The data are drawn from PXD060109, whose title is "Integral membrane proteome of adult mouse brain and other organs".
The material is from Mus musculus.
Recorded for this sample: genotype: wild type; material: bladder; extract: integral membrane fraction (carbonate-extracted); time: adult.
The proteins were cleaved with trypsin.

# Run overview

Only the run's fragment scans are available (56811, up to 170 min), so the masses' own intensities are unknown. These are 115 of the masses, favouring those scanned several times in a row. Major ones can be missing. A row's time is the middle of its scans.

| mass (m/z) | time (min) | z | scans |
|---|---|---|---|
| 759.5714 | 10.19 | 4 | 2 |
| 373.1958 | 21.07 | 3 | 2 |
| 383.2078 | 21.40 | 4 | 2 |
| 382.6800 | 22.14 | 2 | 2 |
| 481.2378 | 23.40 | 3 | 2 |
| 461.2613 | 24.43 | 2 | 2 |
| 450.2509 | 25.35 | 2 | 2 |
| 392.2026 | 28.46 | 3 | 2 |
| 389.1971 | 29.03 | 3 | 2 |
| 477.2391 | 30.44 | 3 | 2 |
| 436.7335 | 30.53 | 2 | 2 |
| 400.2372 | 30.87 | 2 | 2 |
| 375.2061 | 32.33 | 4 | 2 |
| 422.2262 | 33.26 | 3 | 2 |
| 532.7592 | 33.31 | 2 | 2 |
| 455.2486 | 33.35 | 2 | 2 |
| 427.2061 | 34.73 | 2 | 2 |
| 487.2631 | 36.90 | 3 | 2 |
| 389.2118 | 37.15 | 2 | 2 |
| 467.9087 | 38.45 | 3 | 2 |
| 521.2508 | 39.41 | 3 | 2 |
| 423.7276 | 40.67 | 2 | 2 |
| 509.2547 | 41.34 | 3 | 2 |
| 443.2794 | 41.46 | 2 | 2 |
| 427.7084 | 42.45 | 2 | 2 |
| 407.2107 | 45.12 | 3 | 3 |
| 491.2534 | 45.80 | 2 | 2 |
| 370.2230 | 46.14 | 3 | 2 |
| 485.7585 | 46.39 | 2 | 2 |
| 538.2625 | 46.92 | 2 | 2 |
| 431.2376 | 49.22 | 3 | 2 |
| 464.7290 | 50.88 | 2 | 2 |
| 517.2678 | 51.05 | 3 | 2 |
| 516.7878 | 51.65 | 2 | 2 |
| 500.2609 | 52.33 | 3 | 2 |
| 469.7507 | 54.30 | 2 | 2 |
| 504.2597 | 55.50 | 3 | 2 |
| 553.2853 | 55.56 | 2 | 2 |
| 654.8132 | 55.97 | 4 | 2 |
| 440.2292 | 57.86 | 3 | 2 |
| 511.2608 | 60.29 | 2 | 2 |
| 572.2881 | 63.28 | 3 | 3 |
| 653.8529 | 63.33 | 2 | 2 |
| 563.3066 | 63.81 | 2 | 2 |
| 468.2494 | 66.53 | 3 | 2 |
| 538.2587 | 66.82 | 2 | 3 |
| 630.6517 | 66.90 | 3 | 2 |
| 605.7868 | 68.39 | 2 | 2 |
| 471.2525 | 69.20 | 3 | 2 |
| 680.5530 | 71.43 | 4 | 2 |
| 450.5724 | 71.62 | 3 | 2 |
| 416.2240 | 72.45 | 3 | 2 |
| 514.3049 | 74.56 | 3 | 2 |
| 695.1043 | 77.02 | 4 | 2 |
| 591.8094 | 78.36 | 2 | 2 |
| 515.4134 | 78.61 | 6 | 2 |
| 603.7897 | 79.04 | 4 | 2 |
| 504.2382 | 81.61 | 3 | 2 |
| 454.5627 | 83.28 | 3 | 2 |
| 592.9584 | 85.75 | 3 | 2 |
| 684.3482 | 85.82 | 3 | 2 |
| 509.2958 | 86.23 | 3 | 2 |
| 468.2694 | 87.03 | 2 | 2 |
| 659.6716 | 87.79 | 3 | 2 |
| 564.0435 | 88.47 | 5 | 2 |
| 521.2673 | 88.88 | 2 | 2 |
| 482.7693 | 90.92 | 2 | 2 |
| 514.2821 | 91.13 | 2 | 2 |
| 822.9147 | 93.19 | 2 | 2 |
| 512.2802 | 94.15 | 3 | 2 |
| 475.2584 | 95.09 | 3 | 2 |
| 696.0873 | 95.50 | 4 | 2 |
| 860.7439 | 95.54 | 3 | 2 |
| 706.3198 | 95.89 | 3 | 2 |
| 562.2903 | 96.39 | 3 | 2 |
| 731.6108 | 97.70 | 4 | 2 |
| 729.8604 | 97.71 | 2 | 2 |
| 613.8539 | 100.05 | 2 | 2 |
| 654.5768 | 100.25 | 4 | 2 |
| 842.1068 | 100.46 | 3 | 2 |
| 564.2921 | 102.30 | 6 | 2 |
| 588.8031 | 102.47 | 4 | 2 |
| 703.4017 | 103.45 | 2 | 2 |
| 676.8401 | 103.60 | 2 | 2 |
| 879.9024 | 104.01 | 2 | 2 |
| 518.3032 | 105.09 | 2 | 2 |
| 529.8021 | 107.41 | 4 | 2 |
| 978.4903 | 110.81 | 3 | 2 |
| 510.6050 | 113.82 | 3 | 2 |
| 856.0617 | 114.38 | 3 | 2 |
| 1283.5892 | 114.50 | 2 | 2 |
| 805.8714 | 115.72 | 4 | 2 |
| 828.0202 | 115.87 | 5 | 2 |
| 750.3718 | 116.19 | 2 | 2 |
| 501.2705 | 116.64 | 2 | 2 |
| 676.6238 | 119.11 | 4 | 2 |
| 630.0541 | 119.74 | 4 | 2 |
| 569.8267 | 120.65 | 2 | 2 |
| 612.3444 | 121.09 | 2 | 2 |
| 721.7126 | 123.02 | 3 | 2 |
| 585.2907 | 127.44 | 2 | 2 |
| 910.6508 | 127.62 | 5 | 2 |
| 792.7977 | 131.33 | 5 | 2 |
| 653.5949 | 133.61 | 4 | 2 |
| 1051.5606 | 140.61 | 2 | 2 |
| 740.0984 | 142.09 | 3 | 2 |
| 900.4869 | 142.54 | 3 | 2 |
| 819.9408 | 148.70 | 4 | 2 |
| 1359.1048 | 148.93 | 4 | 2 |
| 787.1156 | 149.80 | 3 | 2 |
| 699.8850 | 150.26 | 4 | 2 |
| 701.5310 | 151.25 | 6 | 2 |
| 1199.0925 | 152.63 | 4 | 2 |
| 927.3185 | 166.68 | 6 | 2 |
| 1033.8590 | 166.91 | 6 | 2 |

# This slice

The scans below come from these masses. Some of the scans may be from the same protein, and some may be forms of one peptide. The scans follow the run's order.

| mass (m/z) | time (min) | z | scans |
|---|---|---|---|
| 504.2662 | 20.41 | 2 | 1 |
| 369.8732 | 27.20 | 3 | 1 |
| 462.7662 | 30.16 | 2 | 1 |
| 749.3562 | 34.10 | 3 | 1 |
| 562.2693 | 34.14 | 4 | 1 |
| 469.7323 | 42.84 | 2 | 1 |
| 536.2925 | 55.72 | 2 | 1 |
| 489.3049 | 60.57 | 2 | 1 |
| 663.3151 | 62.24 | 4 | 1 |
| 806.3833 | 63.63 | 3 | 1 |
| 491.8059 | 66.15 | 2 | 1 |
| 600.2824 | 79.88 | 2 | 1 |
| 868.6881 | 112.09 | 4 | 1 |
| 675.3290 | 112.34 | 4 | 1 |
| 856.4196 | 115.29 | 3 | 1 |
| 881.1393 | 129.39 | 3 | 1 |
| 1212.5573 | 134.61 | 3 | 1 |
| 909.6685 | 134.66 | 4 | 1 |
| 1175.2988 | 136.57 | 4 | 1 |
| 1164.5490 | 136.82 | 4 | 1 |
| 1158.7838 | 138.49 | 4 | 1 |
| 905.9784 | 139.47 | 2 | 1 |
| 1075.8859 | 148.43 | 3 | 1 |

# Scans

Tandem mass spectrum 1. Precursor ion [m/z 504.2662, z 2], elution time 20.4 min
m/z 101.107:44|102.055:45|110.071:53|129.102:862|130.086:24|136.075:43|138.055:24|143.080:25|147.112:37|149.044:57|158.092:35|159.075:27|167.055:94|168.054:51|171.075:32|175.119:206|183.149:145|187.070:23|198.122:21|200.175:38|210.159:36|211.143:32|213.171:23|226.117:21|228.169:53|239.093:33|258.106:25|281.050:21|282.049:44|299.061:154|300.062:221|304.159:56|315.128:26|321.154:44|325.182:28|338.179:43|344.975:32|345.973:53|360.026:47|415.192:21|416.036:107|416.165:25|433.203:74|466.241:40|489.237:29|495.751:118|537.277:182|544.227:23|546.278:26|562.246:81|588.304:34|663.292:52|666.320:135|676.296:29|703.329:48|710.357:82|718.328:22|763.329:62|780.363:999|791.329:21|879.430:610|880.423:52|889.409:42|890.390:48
Interpreted peaks: a1 (101.107) | Imm-E (102.055) | Imm-Y (136.075) | y1-NH3 (158.092) | y1 (175.119) | a2 (200.175) | b2-H2O (210.159) | b2-NH3 (211.143) | b2 (228.169) | internal NEA (315.128) | y2-NH3 (321.154) | y2 (338.179) | y3 (466.241) | prec-NH3 2+ (495.751) | y4 (537.277) | y5 (666.320) | y6-NH3 (763.329) | y6 (780.363) | y7 (879.430)
Peptide: KVNEAQYR [0.99]

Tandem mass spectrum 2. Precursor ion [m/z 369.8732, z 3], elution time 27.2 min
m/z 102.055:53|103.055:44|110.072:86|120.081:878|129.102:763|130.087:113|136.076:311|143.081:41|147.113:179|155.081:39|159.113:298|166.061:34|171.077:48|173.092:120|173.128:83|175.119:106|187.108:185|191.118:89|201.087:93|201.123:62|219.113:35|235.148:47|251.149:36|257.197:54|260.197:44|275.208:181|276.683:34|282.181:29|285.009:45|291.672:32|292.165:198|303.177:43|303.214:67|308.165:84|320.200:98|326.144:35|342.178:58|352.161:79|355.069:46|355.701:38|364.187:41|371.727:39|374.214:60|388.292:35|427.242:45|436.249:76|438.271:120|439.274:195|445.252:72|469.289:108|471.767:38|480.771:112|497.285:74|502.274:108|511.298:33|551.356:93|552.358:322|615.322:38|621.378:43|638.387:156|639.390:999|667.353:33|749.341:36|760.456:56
Interpreted peaks: Imm-E (102.055) | Imm-F (120.081) | y1-H2O (129.102) | y1-NH3 (130.087) | y1 (147.113) | a2 (191.118) | b2 (219.113) | y2 (260.197) | y6-H2O 2+ (371.727) | y3 (388.292) | y7-H2O 2+ (436.249) | y7 2+ (445.252) | y8-H2O 2+ (471.767) | y8 2+ (480.771) | y6 (760.456)
Peptide: FAEEDKKLK [0.99]

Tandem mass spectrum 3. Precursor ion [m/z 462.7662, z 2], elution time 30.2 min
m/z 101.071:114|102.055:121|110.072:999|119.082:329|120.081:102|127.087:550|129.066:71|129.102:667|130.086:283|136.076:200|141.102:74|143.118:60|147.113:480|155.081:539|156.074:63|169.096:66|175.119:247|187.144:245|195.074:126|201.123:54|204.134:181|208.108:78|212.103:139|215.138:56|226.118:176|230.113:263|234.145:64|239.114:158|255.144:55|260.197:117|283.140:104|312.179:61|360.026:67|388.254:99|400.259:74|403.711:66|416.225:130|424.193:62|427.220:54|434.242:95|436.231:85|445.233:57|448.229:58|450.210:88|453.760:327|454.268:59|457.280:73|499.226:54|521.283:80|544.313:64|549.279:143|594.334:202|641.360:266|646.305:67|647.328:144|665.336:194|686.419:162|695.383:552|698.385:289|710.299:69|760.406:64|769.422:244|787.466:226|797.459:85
Interpreted peaks: Imm-Q (101.071) | Imm-H (110.072) | y1-H2O (129.102) | y1-NH3 (130.086) | y1 (147.113) | b2 (239.114) | y2 (260.197) | y4 (388.254) | b4 (424.193) | prec-H2O 2+ (453.760) | b7-H2O (647.328) | b7 (665.336) | y7 (686.419) | b8-H2O (760.406) | y8 (787.466)
Peptide: HTGQIGALK [0.99]
Apparently also in the isolation window: GPAGPSGPVGK, 2+, precursor 462.25. Ions: b2 (155.081) | y2 (204.134) | b3 (226.118) | b4 (283.140) | y7 (641.360) | y8 (698.385) | y9 (769.422)

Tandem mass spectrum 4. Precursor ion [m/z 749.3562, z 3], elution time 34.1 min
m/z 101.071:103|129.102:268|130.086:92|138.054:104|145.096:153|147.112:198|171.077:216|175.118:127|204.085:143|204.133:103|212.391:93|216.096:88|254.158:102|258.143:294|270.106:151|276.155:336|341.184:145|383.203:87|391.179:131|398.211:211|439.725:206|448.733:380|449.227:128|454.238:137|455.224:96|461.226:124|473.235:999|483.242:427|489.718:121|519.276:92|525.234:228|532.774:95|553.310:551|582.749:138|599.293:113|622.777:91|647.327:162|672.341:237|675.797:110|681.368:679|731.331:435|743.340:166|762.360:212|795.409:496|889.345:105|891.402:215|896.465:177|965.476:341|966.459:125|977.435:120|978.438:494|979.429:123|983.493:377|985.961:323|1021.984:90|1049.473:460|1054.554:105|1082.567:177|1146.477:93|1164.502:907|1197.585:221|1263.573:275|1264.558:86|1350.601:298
Interpreted peaks: Imm-Q (101.071) | y1-H2O (129.102) | y1-NH3 (130.086) | y1 (147.112) | internal NT (216.096) | b2 (254.158) | y2-H2O (258.143) | y2 (276.155) | b6 2+ (341.184) | b3 (383.203) | y3 (391.179) | b7 2+ (398.211) | b8-H2O 2+ (439.725) | b8 2+ (448.733) | b4 (454.238) | b9-H2O 2+ (483.242) | y8 2+ (489.718) | y4 (519.276) | y9 2+ (525.234) | b10-H2O 2+ (532.774) | b5 (553.310) | y10 2+ (582.749) | b11 2+ (599.293) | y5 (647.327) | y12 2+ (675.797) | b6 (681.368) | prec-H2O 3+ (743.340) | y6 (762.360) | b7 (795.409) | y7 (891.402) | b8 (896.465) | b9-H2O (965.476) | b9-NH3 (966.459) | b18-NH3 2+ (977.435) | y8 (978.438) | b9 (983.493) | b18 2+ (985.961) | y9 (1049.473) | b10 (1082.567) | y10-H2O (1146.477) | y10 (1164.502) | b11 (1197.585) | y11 (1263.573) | y12 (1350.601)
Peptide: RPEAVQNTSVDASEDQKDEK [0.99]

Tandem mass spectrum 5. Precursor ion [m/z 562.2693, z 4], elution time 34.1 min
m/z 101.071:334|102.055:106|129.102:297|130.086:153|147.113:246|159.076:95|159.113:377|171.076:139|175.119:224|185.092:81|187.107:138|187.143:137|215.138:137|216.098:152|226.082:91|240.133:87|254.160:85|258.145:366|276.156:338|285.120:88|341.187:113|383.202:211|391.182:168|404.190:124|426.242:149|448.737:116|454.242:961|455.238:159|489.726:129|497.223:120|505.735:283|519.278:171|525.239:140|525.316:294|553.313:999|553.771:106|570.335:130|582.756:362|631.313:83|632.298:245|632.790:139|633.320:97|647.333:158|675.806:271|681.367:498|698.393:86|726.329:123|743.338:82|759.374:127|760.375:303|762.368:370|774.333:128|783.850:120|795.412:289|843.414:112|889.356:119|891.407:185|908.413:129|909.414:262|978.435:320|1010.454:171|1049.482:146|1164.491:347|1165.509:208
Same neutral mass as scan 4, at another charge and at about the same time. Recurring here: that scan's y7, y8, y8 2+, y9, y9 2+, y10, y10 2+ and y12 2+.
Interpreted peaks: Imm-Q (101.071) | Imm-E (102.055) | y1-H2O (129.102) | y1-NH3 (130.086) | y1 (147.113) | internal AS (159.076) | internal SV-CO (159.113) | internal SV (187.107) | internal NT (216.098) | b2 (254.160) | y2-H2O (258.145) | y2 (276.156) | b6 2+ (341.187) | b3 (383.202) | y3 (391.182) | b8 2+ (448.737) | b4 (454.242) | y8 2+ (489.726) | y4 (519.278) | y9 2+ (525.239) | a5 (525.316) | b5 (553.313) | y10 2+ (582.756) | y11 2+ (632.298) | y5 (647.333) | y12 2+ (675.806) | b6 (681.367) | y13 2+ (726.329) | y6 (762.368) | y14-H2O 2+ (774.333) | b7 (795.412) | y7 (891.407) | y8 (978.435) | y9 (1049.482) | y10 (1164.491)
Peptide: RPEAVQNTSVDASEDQKDEK [0.99]

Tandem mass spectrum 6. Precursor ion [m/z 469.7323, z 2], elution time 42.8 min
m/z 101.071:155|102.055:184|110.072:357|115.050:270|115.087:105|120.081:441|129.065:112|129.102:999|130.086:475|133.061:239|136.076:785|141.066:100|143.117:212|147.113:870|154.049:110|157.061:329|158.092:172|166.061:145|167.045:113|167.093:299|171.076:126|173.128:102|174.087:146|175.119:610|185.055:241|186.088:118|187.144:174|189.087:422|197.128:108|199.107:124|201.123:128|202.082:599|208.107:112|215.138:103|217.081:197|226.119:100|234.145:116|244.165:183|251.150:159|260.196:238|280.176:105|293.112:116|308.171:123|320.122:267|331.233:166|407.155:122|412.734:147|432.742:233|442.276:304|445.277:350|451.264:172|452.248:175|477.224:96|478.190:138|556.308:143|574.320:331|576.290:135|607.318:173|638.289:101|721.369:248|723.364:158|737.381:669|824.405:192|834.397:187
Interpreted peaks: Imm-E (102.055) | y1-H2O (129.102) | y1-NH3 (130.086) | Imm-Y (136.076) | y1 (147.113) | a2 (174.087) | b2-NH3 (185.055) | b2 (202.082) | y2 (260.196) | y3 (331.233) | internal NYE (407.155) | y4 (445.277) | internal YENA (478.190) | y5-H2O (556.308) | y5 (574.320) | y6 (737.381) | y7-NH3 (834.397)
Peptide: SNYENALK [0.99]

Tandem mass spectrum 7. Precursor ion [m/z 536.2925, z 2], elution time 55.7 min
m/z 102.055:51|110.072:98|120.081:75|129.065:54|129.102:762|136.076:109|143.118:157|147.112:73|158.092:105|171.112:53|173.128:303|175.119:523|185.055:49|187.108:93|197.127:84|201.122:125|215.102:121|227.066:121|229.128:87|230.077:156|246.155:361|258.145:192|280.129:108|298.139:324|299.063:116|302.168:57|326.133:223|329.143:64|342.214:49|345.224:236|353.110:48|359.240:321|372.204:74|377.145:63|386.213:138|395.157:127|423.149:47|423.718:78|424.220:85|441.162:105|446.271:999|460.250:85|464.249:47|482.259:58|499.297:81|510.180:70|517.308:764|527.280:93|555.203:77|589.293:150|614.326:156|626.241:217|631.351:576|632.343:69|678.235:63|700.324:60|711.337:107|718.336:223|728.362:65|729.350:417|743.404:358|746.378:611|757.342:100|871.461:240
Interpreted peaks: Imm-E (102.055) | y1-NH3 (158.092) | a2 (173.128) | y1 (175.119) | b2 (201.122) | b3 (258.145) | internal APE-H2O (280.129) | internal APE (298.139) | y6 2+ (372.204) | y4-H2O (499.297) | y4 (517.308) | y6 (743.404) | y8 (871.461)
Peptide: SLGAPETLQR [0.65]

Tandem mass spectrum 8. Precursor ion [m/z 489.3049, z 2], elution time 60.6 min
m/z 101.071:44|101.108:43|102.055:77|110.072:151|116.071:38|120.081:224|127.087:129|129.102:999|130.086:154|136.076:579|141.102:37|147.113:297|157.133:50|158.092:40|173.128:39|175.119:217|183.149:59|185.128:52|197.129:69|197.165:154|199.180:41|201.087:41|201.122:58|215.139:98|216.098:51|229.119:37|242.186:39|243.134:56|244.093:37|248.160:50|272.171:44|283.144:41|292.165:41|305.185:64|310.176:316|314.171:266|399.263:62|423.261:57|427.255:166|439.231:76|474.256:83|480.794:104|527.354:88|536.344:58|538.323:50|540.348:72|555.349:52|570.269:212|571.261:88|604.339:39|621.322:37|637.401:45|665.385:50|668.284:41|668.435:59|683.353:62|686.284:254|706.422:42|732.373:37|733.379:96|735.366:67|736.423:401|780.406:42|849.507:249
Interpreted peaks: a1 (101.108) | Imm-E (102.055) | y1-H2O (129.102) | y1-NH3 (130.086) | Imm-Y (136.076) | y1 (147.113) | b2 (242.186) | y2-H2O (292.165) | y2 (310.176) | internal IAE (314.171) | y3 (423.261) | internal IAEL (427.255) | prec-NH3 2+ (480.794) | a5 (527.354) | y4 (536.344) | b5-NH3 (538.323) | b5 (555.349) | y5 (665.385) | b6 (668.435) | y6 (736.423) | y7 (849.507)
Peptide: KIAELIYK [0.99]

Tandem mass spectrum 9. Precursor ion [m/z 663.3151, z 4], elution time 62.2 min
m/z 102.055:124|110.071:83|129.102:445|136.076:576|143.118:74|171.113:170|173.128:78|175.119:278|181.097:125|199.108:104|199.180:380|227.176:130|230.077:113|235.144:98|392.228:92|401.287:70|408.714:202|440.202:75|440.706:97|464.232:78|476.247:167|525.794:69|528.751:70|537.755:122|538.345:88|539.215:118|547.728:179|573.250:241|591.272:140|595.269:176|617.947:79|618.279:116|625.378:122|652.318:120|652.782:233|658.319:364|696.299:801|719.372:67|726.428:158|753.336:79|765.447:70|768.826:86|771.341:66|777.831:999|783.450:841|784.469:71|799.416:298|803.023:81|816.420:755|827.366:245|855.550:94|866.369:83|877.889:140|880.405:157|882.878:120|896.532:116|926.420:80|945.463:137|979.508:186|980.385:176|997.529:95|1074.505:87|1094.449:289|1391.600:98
Interpreted peaks: Imm-E (102.055) | Imm-Y (136.076) | internal PT-CO (171.113) | y1 (175.119) | internal PT-H2O (181.097) | internal PT (199.108) | a2 (199.180) | b2 (227.176) | y7 2+ (408.714) | y8-H2O 2+ (464.232) | y4 (476.247) | y9-H2O 2+ (528.751) | y9 2+ (537.755) | y5 (591.272) | y10 2+ (595.269) | y16 3+ (617.947) | y16 3+ isotope (618.279) | y11 2+ (652.782) | y12 2+ (696.299) | y6 (719.372) | y13-H2O 2+ (768.826) | y13 2+ (777.831) | b7 (799.416) | y7 (816.420) | y14 2+ (827.366) | y15 2+ (877.889) | y16 2+ (926.420) | y8 (945.463) | b9-H2O (979.508) | b9 (997.529) | y9 (1074.505) | y12 (1391.600)
Peptide: LLKEGEEPTVYSDDEEPKDETAR [0.99]
Apparently also in the isolation window: AGSRYEDSNNLGTSHLLR, 3+, precursor 664.00. Ions: y3 (401.287) | y4 (538.345) | y5 (625.378) | y6 (726.428) | y7 (783.450) | b8 (866.369) | y8 (896.532) | b10 (1094.449)

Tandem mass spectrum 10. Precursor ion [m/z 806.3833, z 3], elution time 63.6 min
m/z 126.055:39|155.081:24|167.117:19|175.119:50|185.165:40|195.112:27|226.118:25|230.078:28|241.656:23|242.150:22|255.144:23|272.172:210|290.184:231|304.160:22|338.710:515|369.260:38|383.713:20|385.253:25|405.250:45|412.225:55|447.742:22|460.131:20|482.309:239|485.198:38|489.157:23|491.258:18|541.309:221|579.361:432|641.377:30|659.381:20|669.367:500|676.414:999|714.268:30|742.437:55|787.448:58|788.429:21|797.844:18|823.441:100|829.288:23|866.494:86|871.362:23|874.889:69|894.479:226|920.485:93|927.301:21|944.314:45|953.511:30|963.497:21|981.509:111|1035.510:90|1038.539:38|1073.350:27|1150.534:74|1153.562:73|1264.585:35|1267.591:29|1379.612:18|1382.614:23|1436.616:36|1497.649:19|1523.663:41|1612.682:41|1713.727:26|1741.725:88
Interpreted peaks: internal PG (155.081) | internal PP-CO (167.117) | y1 (175.119) | a2 (185.165) | internal PP (195.112) | internal QP (226.118) | internal DN (230.078) | y4 2+ (241.656) | y2-NH3 (255.144) | y2 (272.172) | y5 2+ (290.184) | y6 2+ (338.710) | b3 (369.260) | b7 2+ (383.713) | y3 (385.253) | internal PPPL (405.250) | b8 2+ (412.225) | b9 2+ (447.742) | internal DNDD (460.131) | y4 (482.309) | internal PGASGD (485.198) | b10 2+ (491.258) | b5 (541.309) | y5 (579.361) | a6 (641.377) | y6-NH3 (659.381) | b6 (669.367) | y6 (676.414) | y7-H2O (787.448) | y7-NH3 (788.429) | y15 2+ (797.844) | b8 (823.441) | b17 2+ (871.362) | y17 2+ (874.889) | b9 (894.479) | y8 (920.485) | a10 (953.511) | b10-H2O (963.497) | b10 (981.509) | y9 (1035.510) | b11 (1038.539) | y10 (1150.534) | b12 (1153.562) | y11 (1264.585) | b13 (1267.591) | y12 (1379.612) | b14 (1382.614) | y13 (1436.616) | b15 (1497.649) | y14 (1523.663) | b16 (1612.682) | a17 (1713.727) | b17 (1741.725)
Peptide: IVRGDQPGASGDNDDDEPPPLPR [0.99]

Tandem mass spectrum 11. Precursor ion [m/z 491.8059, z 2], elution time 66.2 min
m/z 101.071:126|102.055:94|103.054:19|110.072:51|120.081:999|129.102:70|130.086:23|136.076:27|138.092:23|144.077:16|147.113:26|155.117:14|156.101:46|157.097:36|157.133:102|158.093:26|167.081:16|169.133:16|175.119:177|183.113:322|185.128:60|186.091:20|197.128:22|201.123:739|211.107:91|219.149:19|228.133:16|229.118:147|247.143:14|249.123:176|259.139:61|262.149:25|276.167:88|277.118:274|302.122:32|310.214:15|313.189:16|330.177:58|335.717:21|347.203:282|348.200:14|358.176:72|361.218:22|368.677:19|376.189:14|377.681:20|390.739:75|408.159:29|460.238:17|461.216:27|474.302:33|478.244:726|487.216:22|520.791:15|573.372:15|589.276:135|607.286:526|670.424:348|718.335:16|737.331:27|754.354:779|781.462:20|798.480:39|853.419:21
Interpreted peaks: Imm-Q (101.071) | a2 (157.133) | y1-NH3 (158.093) | y1 (175.119) | b2 (185.128) | y2 (262.149) | b3 (313.189) | y6 2+ (335.717) | y3 (361.218) | y7-H2O 2+ (390.739) | y4 (474.302) | y5 (573.372) | y6 (670.424) | y7-NH3 (781.462) | y7 (798.480)
Peptide: ALQPVLVSR [0.90]

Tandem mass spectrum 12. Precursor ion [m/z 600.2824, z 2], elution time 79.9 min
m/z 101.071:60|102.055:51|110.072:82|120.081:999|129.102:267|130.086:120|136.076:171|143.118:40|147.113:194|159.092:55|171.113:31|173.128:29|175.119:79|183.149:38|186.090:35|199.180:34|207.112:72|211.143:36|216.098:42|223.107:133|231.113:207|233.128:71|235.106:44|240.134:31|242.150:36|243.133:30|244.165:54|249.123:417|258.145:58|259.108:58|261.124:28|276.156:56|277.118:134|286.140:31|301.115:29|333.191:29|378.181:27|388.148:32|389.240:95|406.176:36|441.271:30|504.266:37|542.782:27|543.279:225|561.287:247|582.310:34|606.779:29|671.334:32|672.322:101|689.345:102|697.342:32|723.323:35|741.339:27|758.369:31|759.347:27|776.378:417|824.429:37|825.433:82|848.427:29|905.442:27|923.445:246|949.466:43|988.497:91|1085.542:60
Interpreted peaks: Imm-Q (101.071) | a1 (102.055) | Imm-F (120.081) | y1-H2O (129.102) | y1-NH3 (130.086) | y1 (147.113) | internal FS-CO (207.112) | internal SQ (216.098) | internal FS (235.106) | internal LE (243.133) | a2 (249.123) | y2-H2O (258.145) | b2-H2O (259.108) | y2 (276.156) | b2 (277.118) | internal GDL (286.140) | internal QGD (301.115) | internal SQGD (388.148) | y3 (389.240) | b3-H2O (406.176) | y4 (504.266) | y5-H2O (543.279) | y5 (561.287) | y6-H2O (671.334) | y6-NH3 (672.322) | y6 (689.345) | y7-H2O (758.369) | y7-NH3 (759.347) | y7 (776.378) | y8-H2O (905.442) | y8 (923.445)
Peptide: EFFSQGDLEK [0.99]

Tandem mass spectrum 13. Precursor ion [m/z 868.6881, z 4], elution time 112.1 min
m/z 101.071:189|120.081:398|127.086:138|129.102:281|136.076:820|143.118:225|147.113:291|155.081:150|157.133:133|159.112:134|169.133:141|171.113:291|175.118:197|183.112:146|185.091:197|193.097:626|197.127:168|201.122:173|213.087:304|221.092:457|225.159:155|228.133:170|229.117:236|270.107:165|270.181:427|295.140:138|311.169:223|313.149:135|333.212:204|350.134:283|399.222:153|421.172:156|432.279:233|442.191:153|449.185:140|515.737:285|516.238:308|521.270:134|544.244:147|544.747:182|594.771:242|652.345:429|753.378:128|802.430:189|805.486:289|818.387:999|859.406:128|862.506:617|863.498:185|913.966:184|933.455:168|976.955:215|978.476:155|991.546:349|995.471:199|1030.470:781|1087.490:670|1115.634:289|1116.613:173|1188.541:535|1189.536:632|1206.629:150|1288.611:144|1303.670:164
Interpreted peaks: Imm-Q (101.071) | y1-H2O (129.102) | Imm-Y (136.076) | a2 (143.118) | y1 (147.113) | b2 (171.113) | b3 (270.181) | internal PSQ-H2O (295.140) | internal PVN (311.169) | internal PSQ (313.149) | y3 (333.212) | b4 (399.222) | y4 (432.279) | internal PSQE (442.191) | y12 2+ (652.345) | y7 (805.486) | y8 (862.506) | y9 (991.546) | y11 (1206.629) | y12 (1303.670)
Peptide: GLVEPVNVVDNGDGTHTVTYTPSQEGPYIVSVK [0.90]

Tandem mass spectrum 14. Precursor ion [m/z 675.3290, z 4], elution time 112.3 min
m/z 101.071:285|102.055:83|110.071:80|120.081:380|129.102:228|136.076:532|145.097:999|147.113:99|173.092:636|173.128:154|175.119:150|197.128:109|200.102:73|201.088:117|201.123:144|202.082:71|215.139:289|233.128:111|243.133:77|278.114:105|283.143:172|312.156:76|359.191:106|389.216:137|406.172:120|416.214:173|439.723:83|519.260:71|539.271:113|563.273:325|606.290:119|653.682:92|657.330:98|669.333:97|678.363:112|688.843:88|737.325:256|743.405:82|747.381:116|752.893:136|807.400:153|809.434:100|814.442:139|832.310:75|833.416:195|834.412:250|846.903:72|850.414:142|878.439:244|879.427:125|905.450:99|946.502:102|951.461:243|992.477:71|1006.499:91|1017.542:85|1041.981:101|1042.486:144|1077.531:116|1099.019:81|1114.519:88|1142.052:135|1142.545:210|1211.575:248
Interpreted peaks: no ion series assigned
Peptide: unassigned

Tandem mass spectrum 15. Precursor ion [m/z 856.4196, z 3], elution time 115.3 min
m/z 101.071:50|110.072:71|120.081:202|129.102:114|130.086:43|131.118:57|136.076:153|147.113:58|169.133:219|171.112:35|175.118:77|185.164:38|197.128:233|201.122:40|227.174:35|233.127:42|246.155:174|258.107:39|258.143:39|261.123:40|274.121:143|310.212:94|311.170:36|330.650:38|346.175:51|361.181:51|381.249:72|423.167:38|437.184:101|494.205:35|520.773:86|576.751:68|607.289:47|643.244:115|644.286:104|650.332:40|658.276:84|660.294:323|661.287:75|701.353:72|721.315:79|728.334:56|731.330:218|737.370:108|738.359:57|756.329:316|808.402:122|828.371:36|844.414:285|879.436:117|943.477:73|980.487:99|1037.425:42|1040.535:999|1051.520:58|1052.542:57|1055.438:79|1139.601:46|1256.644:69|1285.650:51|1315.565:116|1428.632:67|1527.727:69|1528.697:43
Interpreted peaks: Imm-H (110.072) | Imm-F (120.081) | Imm-Y (136.076) | internal VP-CO (169.133) | y1 (175.118) | internal VP (197.128) | internal PY-CO (233.127) | y2 (246.155) | internal PY (261.123) | internal LVP (310.212) | y6 2+ (330.650) | y3 (361.181) | internal PVIA (381.249) | y10 2+ (520.773) | b10 2+ (576.751) | b5 (643.244) | b11 2+ (658.276) | y6 (660.294) | a6 (728.334) | y7 (731.330) | b6 (756.329) | y8 (844.414) | y9 (943.477) | b9-H2O (1037.425) | y10 (1040.535) | b9 (1055.438) | y11 (1139.601) | b11 (1315.565) | b12 (1428.632)
Peptide: FNDEHIPDSPYLVPVIAPSDDAR [0.99]

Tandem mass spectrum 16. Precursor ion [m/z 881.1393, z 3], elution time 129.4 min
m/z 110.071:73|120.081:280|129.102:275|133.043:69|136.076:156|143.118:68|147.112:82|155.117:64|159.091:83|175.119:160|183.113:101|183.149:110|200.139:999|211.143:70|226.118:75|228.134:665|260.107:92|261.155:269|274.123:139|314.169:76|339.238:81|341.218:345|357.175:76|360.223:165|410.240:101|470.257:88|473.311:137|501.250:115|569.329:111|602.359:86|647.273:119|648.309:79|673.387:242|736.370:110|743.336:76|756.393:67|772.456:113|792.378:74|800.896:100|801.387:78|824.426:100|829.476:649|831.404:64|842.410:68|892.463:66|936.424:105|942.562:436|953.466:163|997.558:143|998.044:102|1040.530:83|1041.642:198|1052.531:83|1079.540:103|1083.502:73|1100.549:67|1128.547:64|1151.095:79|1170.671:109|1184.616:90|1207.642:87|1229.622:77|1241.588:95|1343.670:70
Interpreted peaks: Imm-F (120.081) | y1-H2O (129.102) | Imm-C(cam) (133.043) | y1 (147.112) | internal PI-CO (183.149) | a2 (200.139) | internal PI (211.143) | b2 (228.134) | y2 (261.155) | internal LC(cam) (274.123) | internal AEL (314.169) | internal PIK (339.238) | b3 (341.218) | internal QEV (357.175) | y3 (360.223) | internal QEVI (470.257) | y4 (473.311) | b4 (501.250) | y5 (602.359) | b5 (648.309) | y6 (673.387) | b12 2+ (736.370) | y7 (772.456) | b13-NH3 2+ (792.378) | b13 2+ (800.896) | y8 (829.476) | y9 (942.562) | y18 2+ (997.558) | y10 (1041.642) | y20 2+ (1151.095) | y11 (1170.671) | y21 2+ (1207.642) | b10 (1229.622) | b11 (1343.670)
Peptide: NILC(cam)FPIKNENQEVIGVAELVNK [0.99]

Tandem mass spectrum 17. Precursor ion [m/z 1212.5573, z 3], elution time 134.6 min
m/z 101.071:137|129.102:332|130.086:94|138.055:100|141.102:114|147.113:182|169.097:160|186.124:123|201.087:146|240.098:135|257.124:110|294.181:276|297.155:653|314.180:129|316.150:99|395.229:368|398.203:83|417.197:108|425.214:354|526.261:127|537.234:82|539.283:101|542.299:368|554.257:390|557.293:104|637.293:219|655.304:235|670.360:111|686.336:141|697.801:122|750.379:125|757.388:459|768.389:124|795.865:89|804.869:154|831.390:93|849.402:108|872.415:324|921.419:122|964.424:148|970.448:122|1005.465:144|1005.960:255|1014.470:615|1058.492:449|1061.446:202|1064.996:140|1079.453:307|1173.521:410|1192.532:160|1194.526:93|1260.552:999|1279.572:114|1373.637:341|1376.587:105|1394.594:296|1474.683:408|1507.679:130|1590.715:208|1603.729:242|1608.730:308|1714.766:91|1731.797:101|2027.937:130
Interpreted peaks: Imm-Q (101.071) | y1-H2O (129.102) | y1-NH3 (130.086) | internal PA-CO (141.102) | y1 (147.113) | internal PA (169.097) | b2 (201.087) | internal QQ (257.124) | y2 (294.181) | internal PAQ (297.155) | internal DLS (316.150) | y3 (395.229) | internal TPAQ (398.203) | internal SDLT (417.197) | internal PAQQ (425.214) | b5-H2O (539.283) | y4 (542.299) | internal PAQQE (554.257) | b5 (557.293) | internal PAQQET (655.304) | y5 (670.360) | b6 (686.336) | b12 2+ (697.801) | y6 (757.388) | b14-H2O 2+ (795.865) | b14 2+ (804.869) | b7-H2O (831.390) | b7 (849.402) | y7 (872.415) | y15-H2O 2+ (921.419) | b8 (964.424) | y17-H2O 2+ (1005.465) | y17-NH3 2+ (1005.960) | y17 2+ (1014.470) | y8 (1058.492) | b9-H2O (1061.446) | y18 2+ (1064.996) | b9 (1079.453) | y9 (1173.521) | b10 (1192.532) | y10 (1260.552) | b11 (1279.572) | y11 (1373.637) | b12-H2O (1376.587) | b12 (1394.594) | y12 (1474.683) | b13 (1507.679) | b14-H2O (1590.715) | y13 (1603.729) | b14 (1608.730) | y14-NH3 (1714.766) | y14 (1731.797) | y17 (2027.937)
Peptide: EALKDEYDDLSDLTPAQQETLSDWDSQFTFK [0.99]

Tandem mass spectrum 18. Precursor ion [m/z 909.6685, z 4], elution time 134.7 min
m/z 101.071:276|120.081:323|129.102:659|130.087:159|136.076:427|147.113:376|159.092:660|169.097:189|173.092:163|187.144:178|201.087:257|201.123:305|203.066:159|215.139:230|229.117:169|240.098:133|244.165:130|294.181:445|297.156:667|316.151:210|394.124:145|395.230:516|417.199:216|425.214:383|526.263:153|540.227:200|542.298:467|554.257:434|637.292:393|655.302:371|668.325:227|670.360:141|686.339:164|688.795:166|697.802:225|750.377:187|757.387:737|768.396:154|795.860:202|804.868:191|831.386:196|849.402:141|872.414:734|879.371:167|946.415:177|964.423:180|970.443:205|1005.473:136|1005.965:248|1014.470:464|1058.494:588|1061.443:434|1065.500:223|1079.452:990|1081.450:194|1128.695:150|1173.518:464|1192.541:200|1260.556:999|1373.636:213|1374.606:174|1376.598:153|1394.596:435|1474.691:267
The same neutral mass as scan 17, at another charge and at about the same time. Shared peaks include scan 17's y6, y7, y8, y9, y10, y11, y12 and y17 2+.
Interpreted peaks: Imm-Q (101.071) | Imm-F (120.081) | y1-H2O (129.102) | y1-NH3 (130.087) | Imm-Y (136.076) | y1 (147.113) | Imm-W (159.092) | internal PA (169.097) | a2 (173.092) | internal LT-CO (187.144) | b2 (201.087) | internal LS (201.123) | internal SD (203.066) | internal LT (215.139) | internal DL (229.117) | y2 (294.181) | internal PAQ (297.156) | internal DLS (316.151) | internal YDD (394.124) | y3 (395.230) | internal SDLT (417.199) | internal PAQQ (425.214) | b9 2+ (540.227) | y4 (542.298) | internal PAQQE (554.257) | internal PAQQET (655.302) | b6-H2O (668.325) | y5 (670.360) | b6 (686.339) | b12-H2O 2+ (688.795) | b12 2+ (697.802) | y6 (757.387) | b14-H2O 2+ (795.860) | b14 2+ (804.868) | b7-H2O (831.386) | b7 (849.402) | y7 (872.414) | b8-H2O (946.415) | b8 (964.423) | y17-H2O 2+ (1005.473) | y17-NH3 2+ (1005.965) | y17 2+ (1014.470) | y8 (1058.494) | b9-H2O (1061.443) | b9 (1079.452) | y9 (1173.518) | b10 (1192.541) | y10 (1260.556) | y11 (1373.636) | b12-H2O (1376.598) | b12 (1394.596) | y12 (1474.691)
Peptide: EALKDEYDDLSDLTPAQQETLSDWDSQFTFK [0.99]

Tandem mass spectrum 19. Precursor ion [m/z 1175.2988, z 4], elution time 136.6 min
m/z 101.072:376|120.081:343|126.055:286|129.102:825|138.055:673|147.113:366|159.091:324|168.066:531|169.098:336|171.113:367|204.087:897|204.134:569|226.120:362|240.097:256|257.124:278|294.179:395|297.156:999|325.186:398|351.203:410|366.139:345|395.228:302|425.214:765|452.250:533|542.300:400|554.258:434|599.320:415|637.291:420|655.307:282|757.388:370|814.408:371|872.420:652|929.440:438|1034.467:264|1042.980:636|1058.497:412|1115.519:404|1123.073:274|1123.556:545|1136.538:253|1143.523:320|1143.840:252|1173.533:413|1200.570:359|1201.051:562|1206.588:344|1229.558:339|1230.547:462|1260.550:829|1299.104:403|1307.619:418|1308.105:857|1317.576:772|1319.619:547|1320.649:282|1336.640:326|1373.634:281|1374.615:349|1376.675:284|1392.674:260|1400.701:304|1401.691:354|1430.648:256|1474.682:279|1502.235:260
Interpreted peaks: no ion series assigned
Peptide: unassigned

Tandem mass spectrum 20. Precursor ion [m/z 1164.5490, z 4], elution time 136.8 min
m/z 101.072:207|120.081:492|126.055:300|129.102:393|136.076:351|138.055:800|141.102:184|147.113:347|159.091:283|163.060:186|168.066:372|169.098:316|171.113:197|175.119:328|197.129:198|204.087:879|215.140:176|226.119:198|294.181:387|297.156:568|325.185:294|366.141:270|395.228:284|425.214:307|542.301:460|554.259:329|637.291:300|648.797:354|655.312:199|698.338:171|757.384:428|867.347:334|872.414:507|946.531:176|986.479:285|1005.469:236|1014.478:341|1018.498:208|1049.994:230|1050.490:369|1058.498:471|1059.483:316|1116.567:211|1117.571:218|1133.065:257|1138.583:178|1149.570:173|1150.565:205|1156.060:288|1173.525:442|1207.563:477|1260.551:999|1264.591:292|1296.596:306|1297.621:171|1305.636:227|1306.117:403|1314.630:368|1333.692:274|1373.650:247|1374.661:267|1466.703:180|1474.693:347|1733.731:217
Interpreted peaks: no ion series assigned
Peptide: unassigned

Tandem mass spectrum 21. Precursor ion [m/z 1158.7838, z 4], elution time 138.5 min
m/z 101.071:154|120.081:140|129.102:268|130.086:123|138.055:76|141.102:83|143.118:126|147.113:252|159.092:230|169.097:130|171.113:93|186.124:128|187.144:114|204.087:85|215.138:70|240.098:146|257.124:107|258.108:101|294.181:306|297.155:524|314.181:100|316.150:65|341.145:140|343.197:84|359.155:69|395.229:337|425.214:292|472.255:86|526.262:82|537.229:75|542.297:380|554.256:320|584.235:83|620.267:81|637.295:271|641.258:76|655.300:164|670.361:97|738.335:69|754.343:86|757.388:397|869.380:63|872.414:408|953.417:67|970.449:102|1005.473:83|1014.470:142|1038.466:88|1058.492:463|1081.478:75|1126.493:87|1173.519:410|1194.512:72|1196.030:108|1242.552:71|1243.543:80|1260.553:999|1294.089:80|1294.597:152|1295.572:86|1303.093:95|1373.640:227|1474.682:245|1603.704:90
Relative to scan 17, this peptide measures about 996.46 Da heavier. The peaks in common include that scan's y6, y7, y8, y9, y10, y11, y12 and y17 2+. Moved by the same mass, divided by the ion's charge: scan 17's b12 2+ to 1196.030 (b21 2+ here), b14 2+ to 1303.093 (b23 2+ here).
Interpreted peaks: Imm-Q (101.071) | Imm-F (120.081) | y1-H2O (129.102) | y1-NH3 (130.086) | internal PA-CO (141.102) | a2 (143.118) | y1 (147.113) | Imm-W (159.092) | internal PA (169.097) | b2 (171.113) | internal LT-CO (187.144) | internal LT (215.138) | internal QE-H2O (240.098) | internal QQ (257.124) | internal QE (258.108) | y2 (294.181) | internal PAQ (297.155) | internal DLS (316.150) | internal QET-H2O (341.145) | b4 (343.197) | internal QET (359.155) | y3 (395.229) | internal PAQQ (425.214) | b5-H2O (472.255) | y4 (542.297) | internal PAQQE (554.256) | b6 (641.258) | internal PAQQET (655.300) | y5 (670.361) | b7 (754.343) | y6 (757.388) | y7 (872.414) | y17-H2O 2+ (1005.473) | y17 2+ (1014.470) | b18 2+ (1038.466) | y8 (1058.492) | y9 (1173.519) | b21 2+ (1196.030) | y10-H2O (1242.552) | y10 (1260.553) | b23-H2O 2+ (1294.089) | b23-H2O 2+ isotope (1294.597) | b23 2+ (1303.093) | y11 (1373.640) | y12 (1474.682)
Peptide: GLATFC(triox)LDKEALKDEYDDLSDLTPAQQETLSDWDSQFTFK [0.90]

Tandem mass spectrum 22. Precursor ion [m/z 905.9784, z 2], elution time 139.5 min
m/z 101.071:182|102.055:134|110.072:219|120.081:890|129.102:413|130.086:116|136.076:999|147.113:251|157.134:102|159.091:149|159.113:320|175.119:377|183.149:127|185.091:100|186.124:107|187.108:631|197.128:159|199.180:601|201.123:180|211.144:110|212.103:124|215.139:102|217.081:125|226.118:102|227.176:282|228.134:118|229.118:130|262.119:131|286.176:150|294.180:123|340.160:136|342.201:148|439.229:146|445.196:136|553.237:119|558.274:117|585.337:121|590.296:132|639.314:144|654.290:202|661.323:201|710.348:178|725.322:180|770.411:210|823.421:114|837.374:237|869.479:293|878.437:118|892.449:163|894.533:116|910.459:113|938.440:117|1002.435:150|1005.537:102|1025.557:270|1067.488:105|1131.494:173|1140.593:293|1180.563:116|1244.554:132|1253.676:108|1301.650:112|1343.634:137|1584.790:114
Interpreted peaks: Imm-F (120.081) | y1-H2O (129.102) | y1-NH3 (130.086) | y1 (147.113) | a2 (199.180) | b2 (227.176) | y2 (294.180) | b3 (342.201) | internal LDTD (445.196) | b5 (558.274) | y6 (770.411) | y7 (869.479) | y9 (1025.557) | y10 (1140.593) | y11 (1253.676) | y14 (1584.790)
Peptide: LLDTDLDGVVTFDLFK [0.99]

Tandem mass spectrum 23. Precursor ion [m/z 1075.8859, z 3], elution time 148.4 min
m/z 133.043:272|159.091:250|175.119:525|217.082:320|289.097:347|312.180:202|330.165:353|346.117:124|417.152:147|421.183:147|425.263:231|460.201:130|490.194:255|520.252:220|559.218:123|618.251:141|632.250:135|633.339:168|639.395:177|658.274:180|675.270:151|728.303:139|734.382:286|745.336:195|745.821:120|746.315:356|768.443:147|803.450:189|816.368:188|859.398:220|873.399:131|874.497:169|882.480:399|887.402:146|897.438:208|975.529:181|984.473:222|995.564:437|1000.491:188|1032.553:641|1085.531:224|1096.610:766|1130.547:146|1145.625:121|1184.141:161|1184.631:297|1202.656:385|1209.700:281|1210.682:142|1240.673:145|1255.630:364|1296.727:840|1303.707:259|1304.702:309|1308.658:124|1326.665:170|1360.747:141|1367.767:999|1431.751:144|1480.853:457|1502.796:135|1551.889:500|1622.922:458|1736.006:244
Interpreted peaks: Imm-C(cam) (133.043) | Imm-W (159.091) | y1 (175.119) | b2 (217.082) | internal C(cam)Q (289.097) | y2 (312.180) | b3 (330.165) | internal C(cam)QG (346.117) | y3 (425.263) | internal C(cam)WL (460.201) | b4 (490.194) | b5 (618.251) | y5 (639.395) | b6 (675.270) | b7-H2O (728.303) | b7 (746.315) | y6 (768.443) | y15-NH3 2+ (803.450) | b8 (859.398) | y7 (882.480) | y8 (995.564) | y9 (1096.610) | y21 2+ (1184.141) | y10 (1209.700) | y22 2+ (1240.673) | y11 (1296.727) | y24 2+ (1304.702) | y12 (1367.767) | y13 (1480.853) | y14 (1551.889) | y15 (1622.922) | y16 (1736.006)
Peptide: TDIC(cam)QGALGDC(cam)WLLAAIASLTLNETILHR [0.99]
Apparently also in the isolation window: SVC(cam)ETVLM(ox)DFDALVQAQTGLGTAAVIVMDR, 3+, precursor 1076.20. Ions: y4 (520.252) | y5 (633.339) | y9 (975.529) | y10 (1032.553) | y12 (1202.656) | y13 (1303.707) | y15 (1502.796)

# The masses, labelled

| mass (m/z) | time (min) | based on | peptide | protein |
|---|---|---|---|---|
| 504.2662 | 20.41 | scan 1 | KVNEAQYR | Pde2a |
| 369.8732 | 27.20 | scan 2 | FAEEDKKLK | Hspa5 |
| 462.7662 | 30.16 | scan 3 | HTGQIGALK | Tars2 |
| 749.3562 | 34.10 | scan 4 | RPEAVQNTSVDASEDQKDEK | Pde2a |
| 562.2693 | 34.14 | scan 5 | RPEAVQNTSVDASEDQKDEK | Pde2a |
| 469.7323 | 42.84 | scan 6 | SNYENALK | Tspan6 |
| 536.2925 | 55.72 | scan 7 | SLGAPETLQR (uncertain) | Tars2, if the peptide is right |
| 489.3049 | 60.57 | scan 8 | KIAELIYK | Pde2a |
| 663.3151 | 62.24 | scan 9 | LLKEGEEPTVYSDDEEPKDETAR | Pgrmc1 |
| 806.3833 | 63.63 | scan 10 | IVRGDQPGASGDNDDDEPPPLPR | Pgrmc1 |
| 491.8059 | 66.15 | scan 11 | ALQPVLVSR | Lpcat2 |
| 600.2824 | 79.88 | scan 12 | EFFSQGDLEK | Pde2a |
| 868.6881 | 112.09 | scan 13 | GLVEPVNVVDNGDGTHTVTYTPSQEGPYIVSVK | Flnb |
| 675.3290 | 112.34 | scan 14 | no label | - |
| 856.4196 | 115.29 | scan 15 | FNDEHIPDSPYLVPVIAPSDDAR | Flnb |
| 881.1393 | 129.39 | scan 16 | NILC(cam)FPIKNENQEVIGVAELVNK | Pde2a |
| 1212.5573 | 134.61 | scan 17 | EALKDEYDDLSDLTPAQQETLSDWDSQFTFK | Pgrmc1 |
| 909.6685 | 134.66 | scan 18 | EALKDEYDDLSDLTPAQQETLSDWDSQFTFK | Pgrmc1 |
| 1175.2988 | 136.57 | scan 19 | no label | - |
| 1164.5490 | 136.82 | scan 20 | no label | - |
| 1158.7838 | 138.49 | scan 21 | GLATFC(triox)LDKEALKDEYDDLSDLTPAQQETLSDWDSQFTFK | Pgrmc1 |
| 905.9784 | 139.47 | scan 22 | LLDTDLDGVVTFDLFK | Capn1 |
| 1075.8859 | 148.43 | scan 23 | TDIC(cam)QGALGDC(cam)WLLAAIASLTLNETILHR | Capn1 |

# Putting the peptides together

- Scans 1, 4, 5, 8, 12 and 16: 5 peptides of cGMP-dependent 3',5'-cyclic phosphodiesterase (Pde2a, Q922S4). These scans cover residues 196-215, 500-522, 555-562 and 820-837 of its 939 residues.
- Scans 9, 10, 17, 18 and 21: 4 peptides of Membrane-associated progesterone receptor component 1 (Pgrmc1, O55022). These scans cover residues 45-67, 124-163 and 170-192 of its 195 residues.
- Scans 13 and 15: 2 peptides of Filamin-B (Flnb, Q80X90). These scans cover residues 1464-1496 and 2266-2288 of its 2602 residues.
- Scans 22 and 23: 2 peptides of Calpain-1 catalytic subunit (Capn1, O35350). These scans cover residues 105-133 and 690-705 of its 713 residues.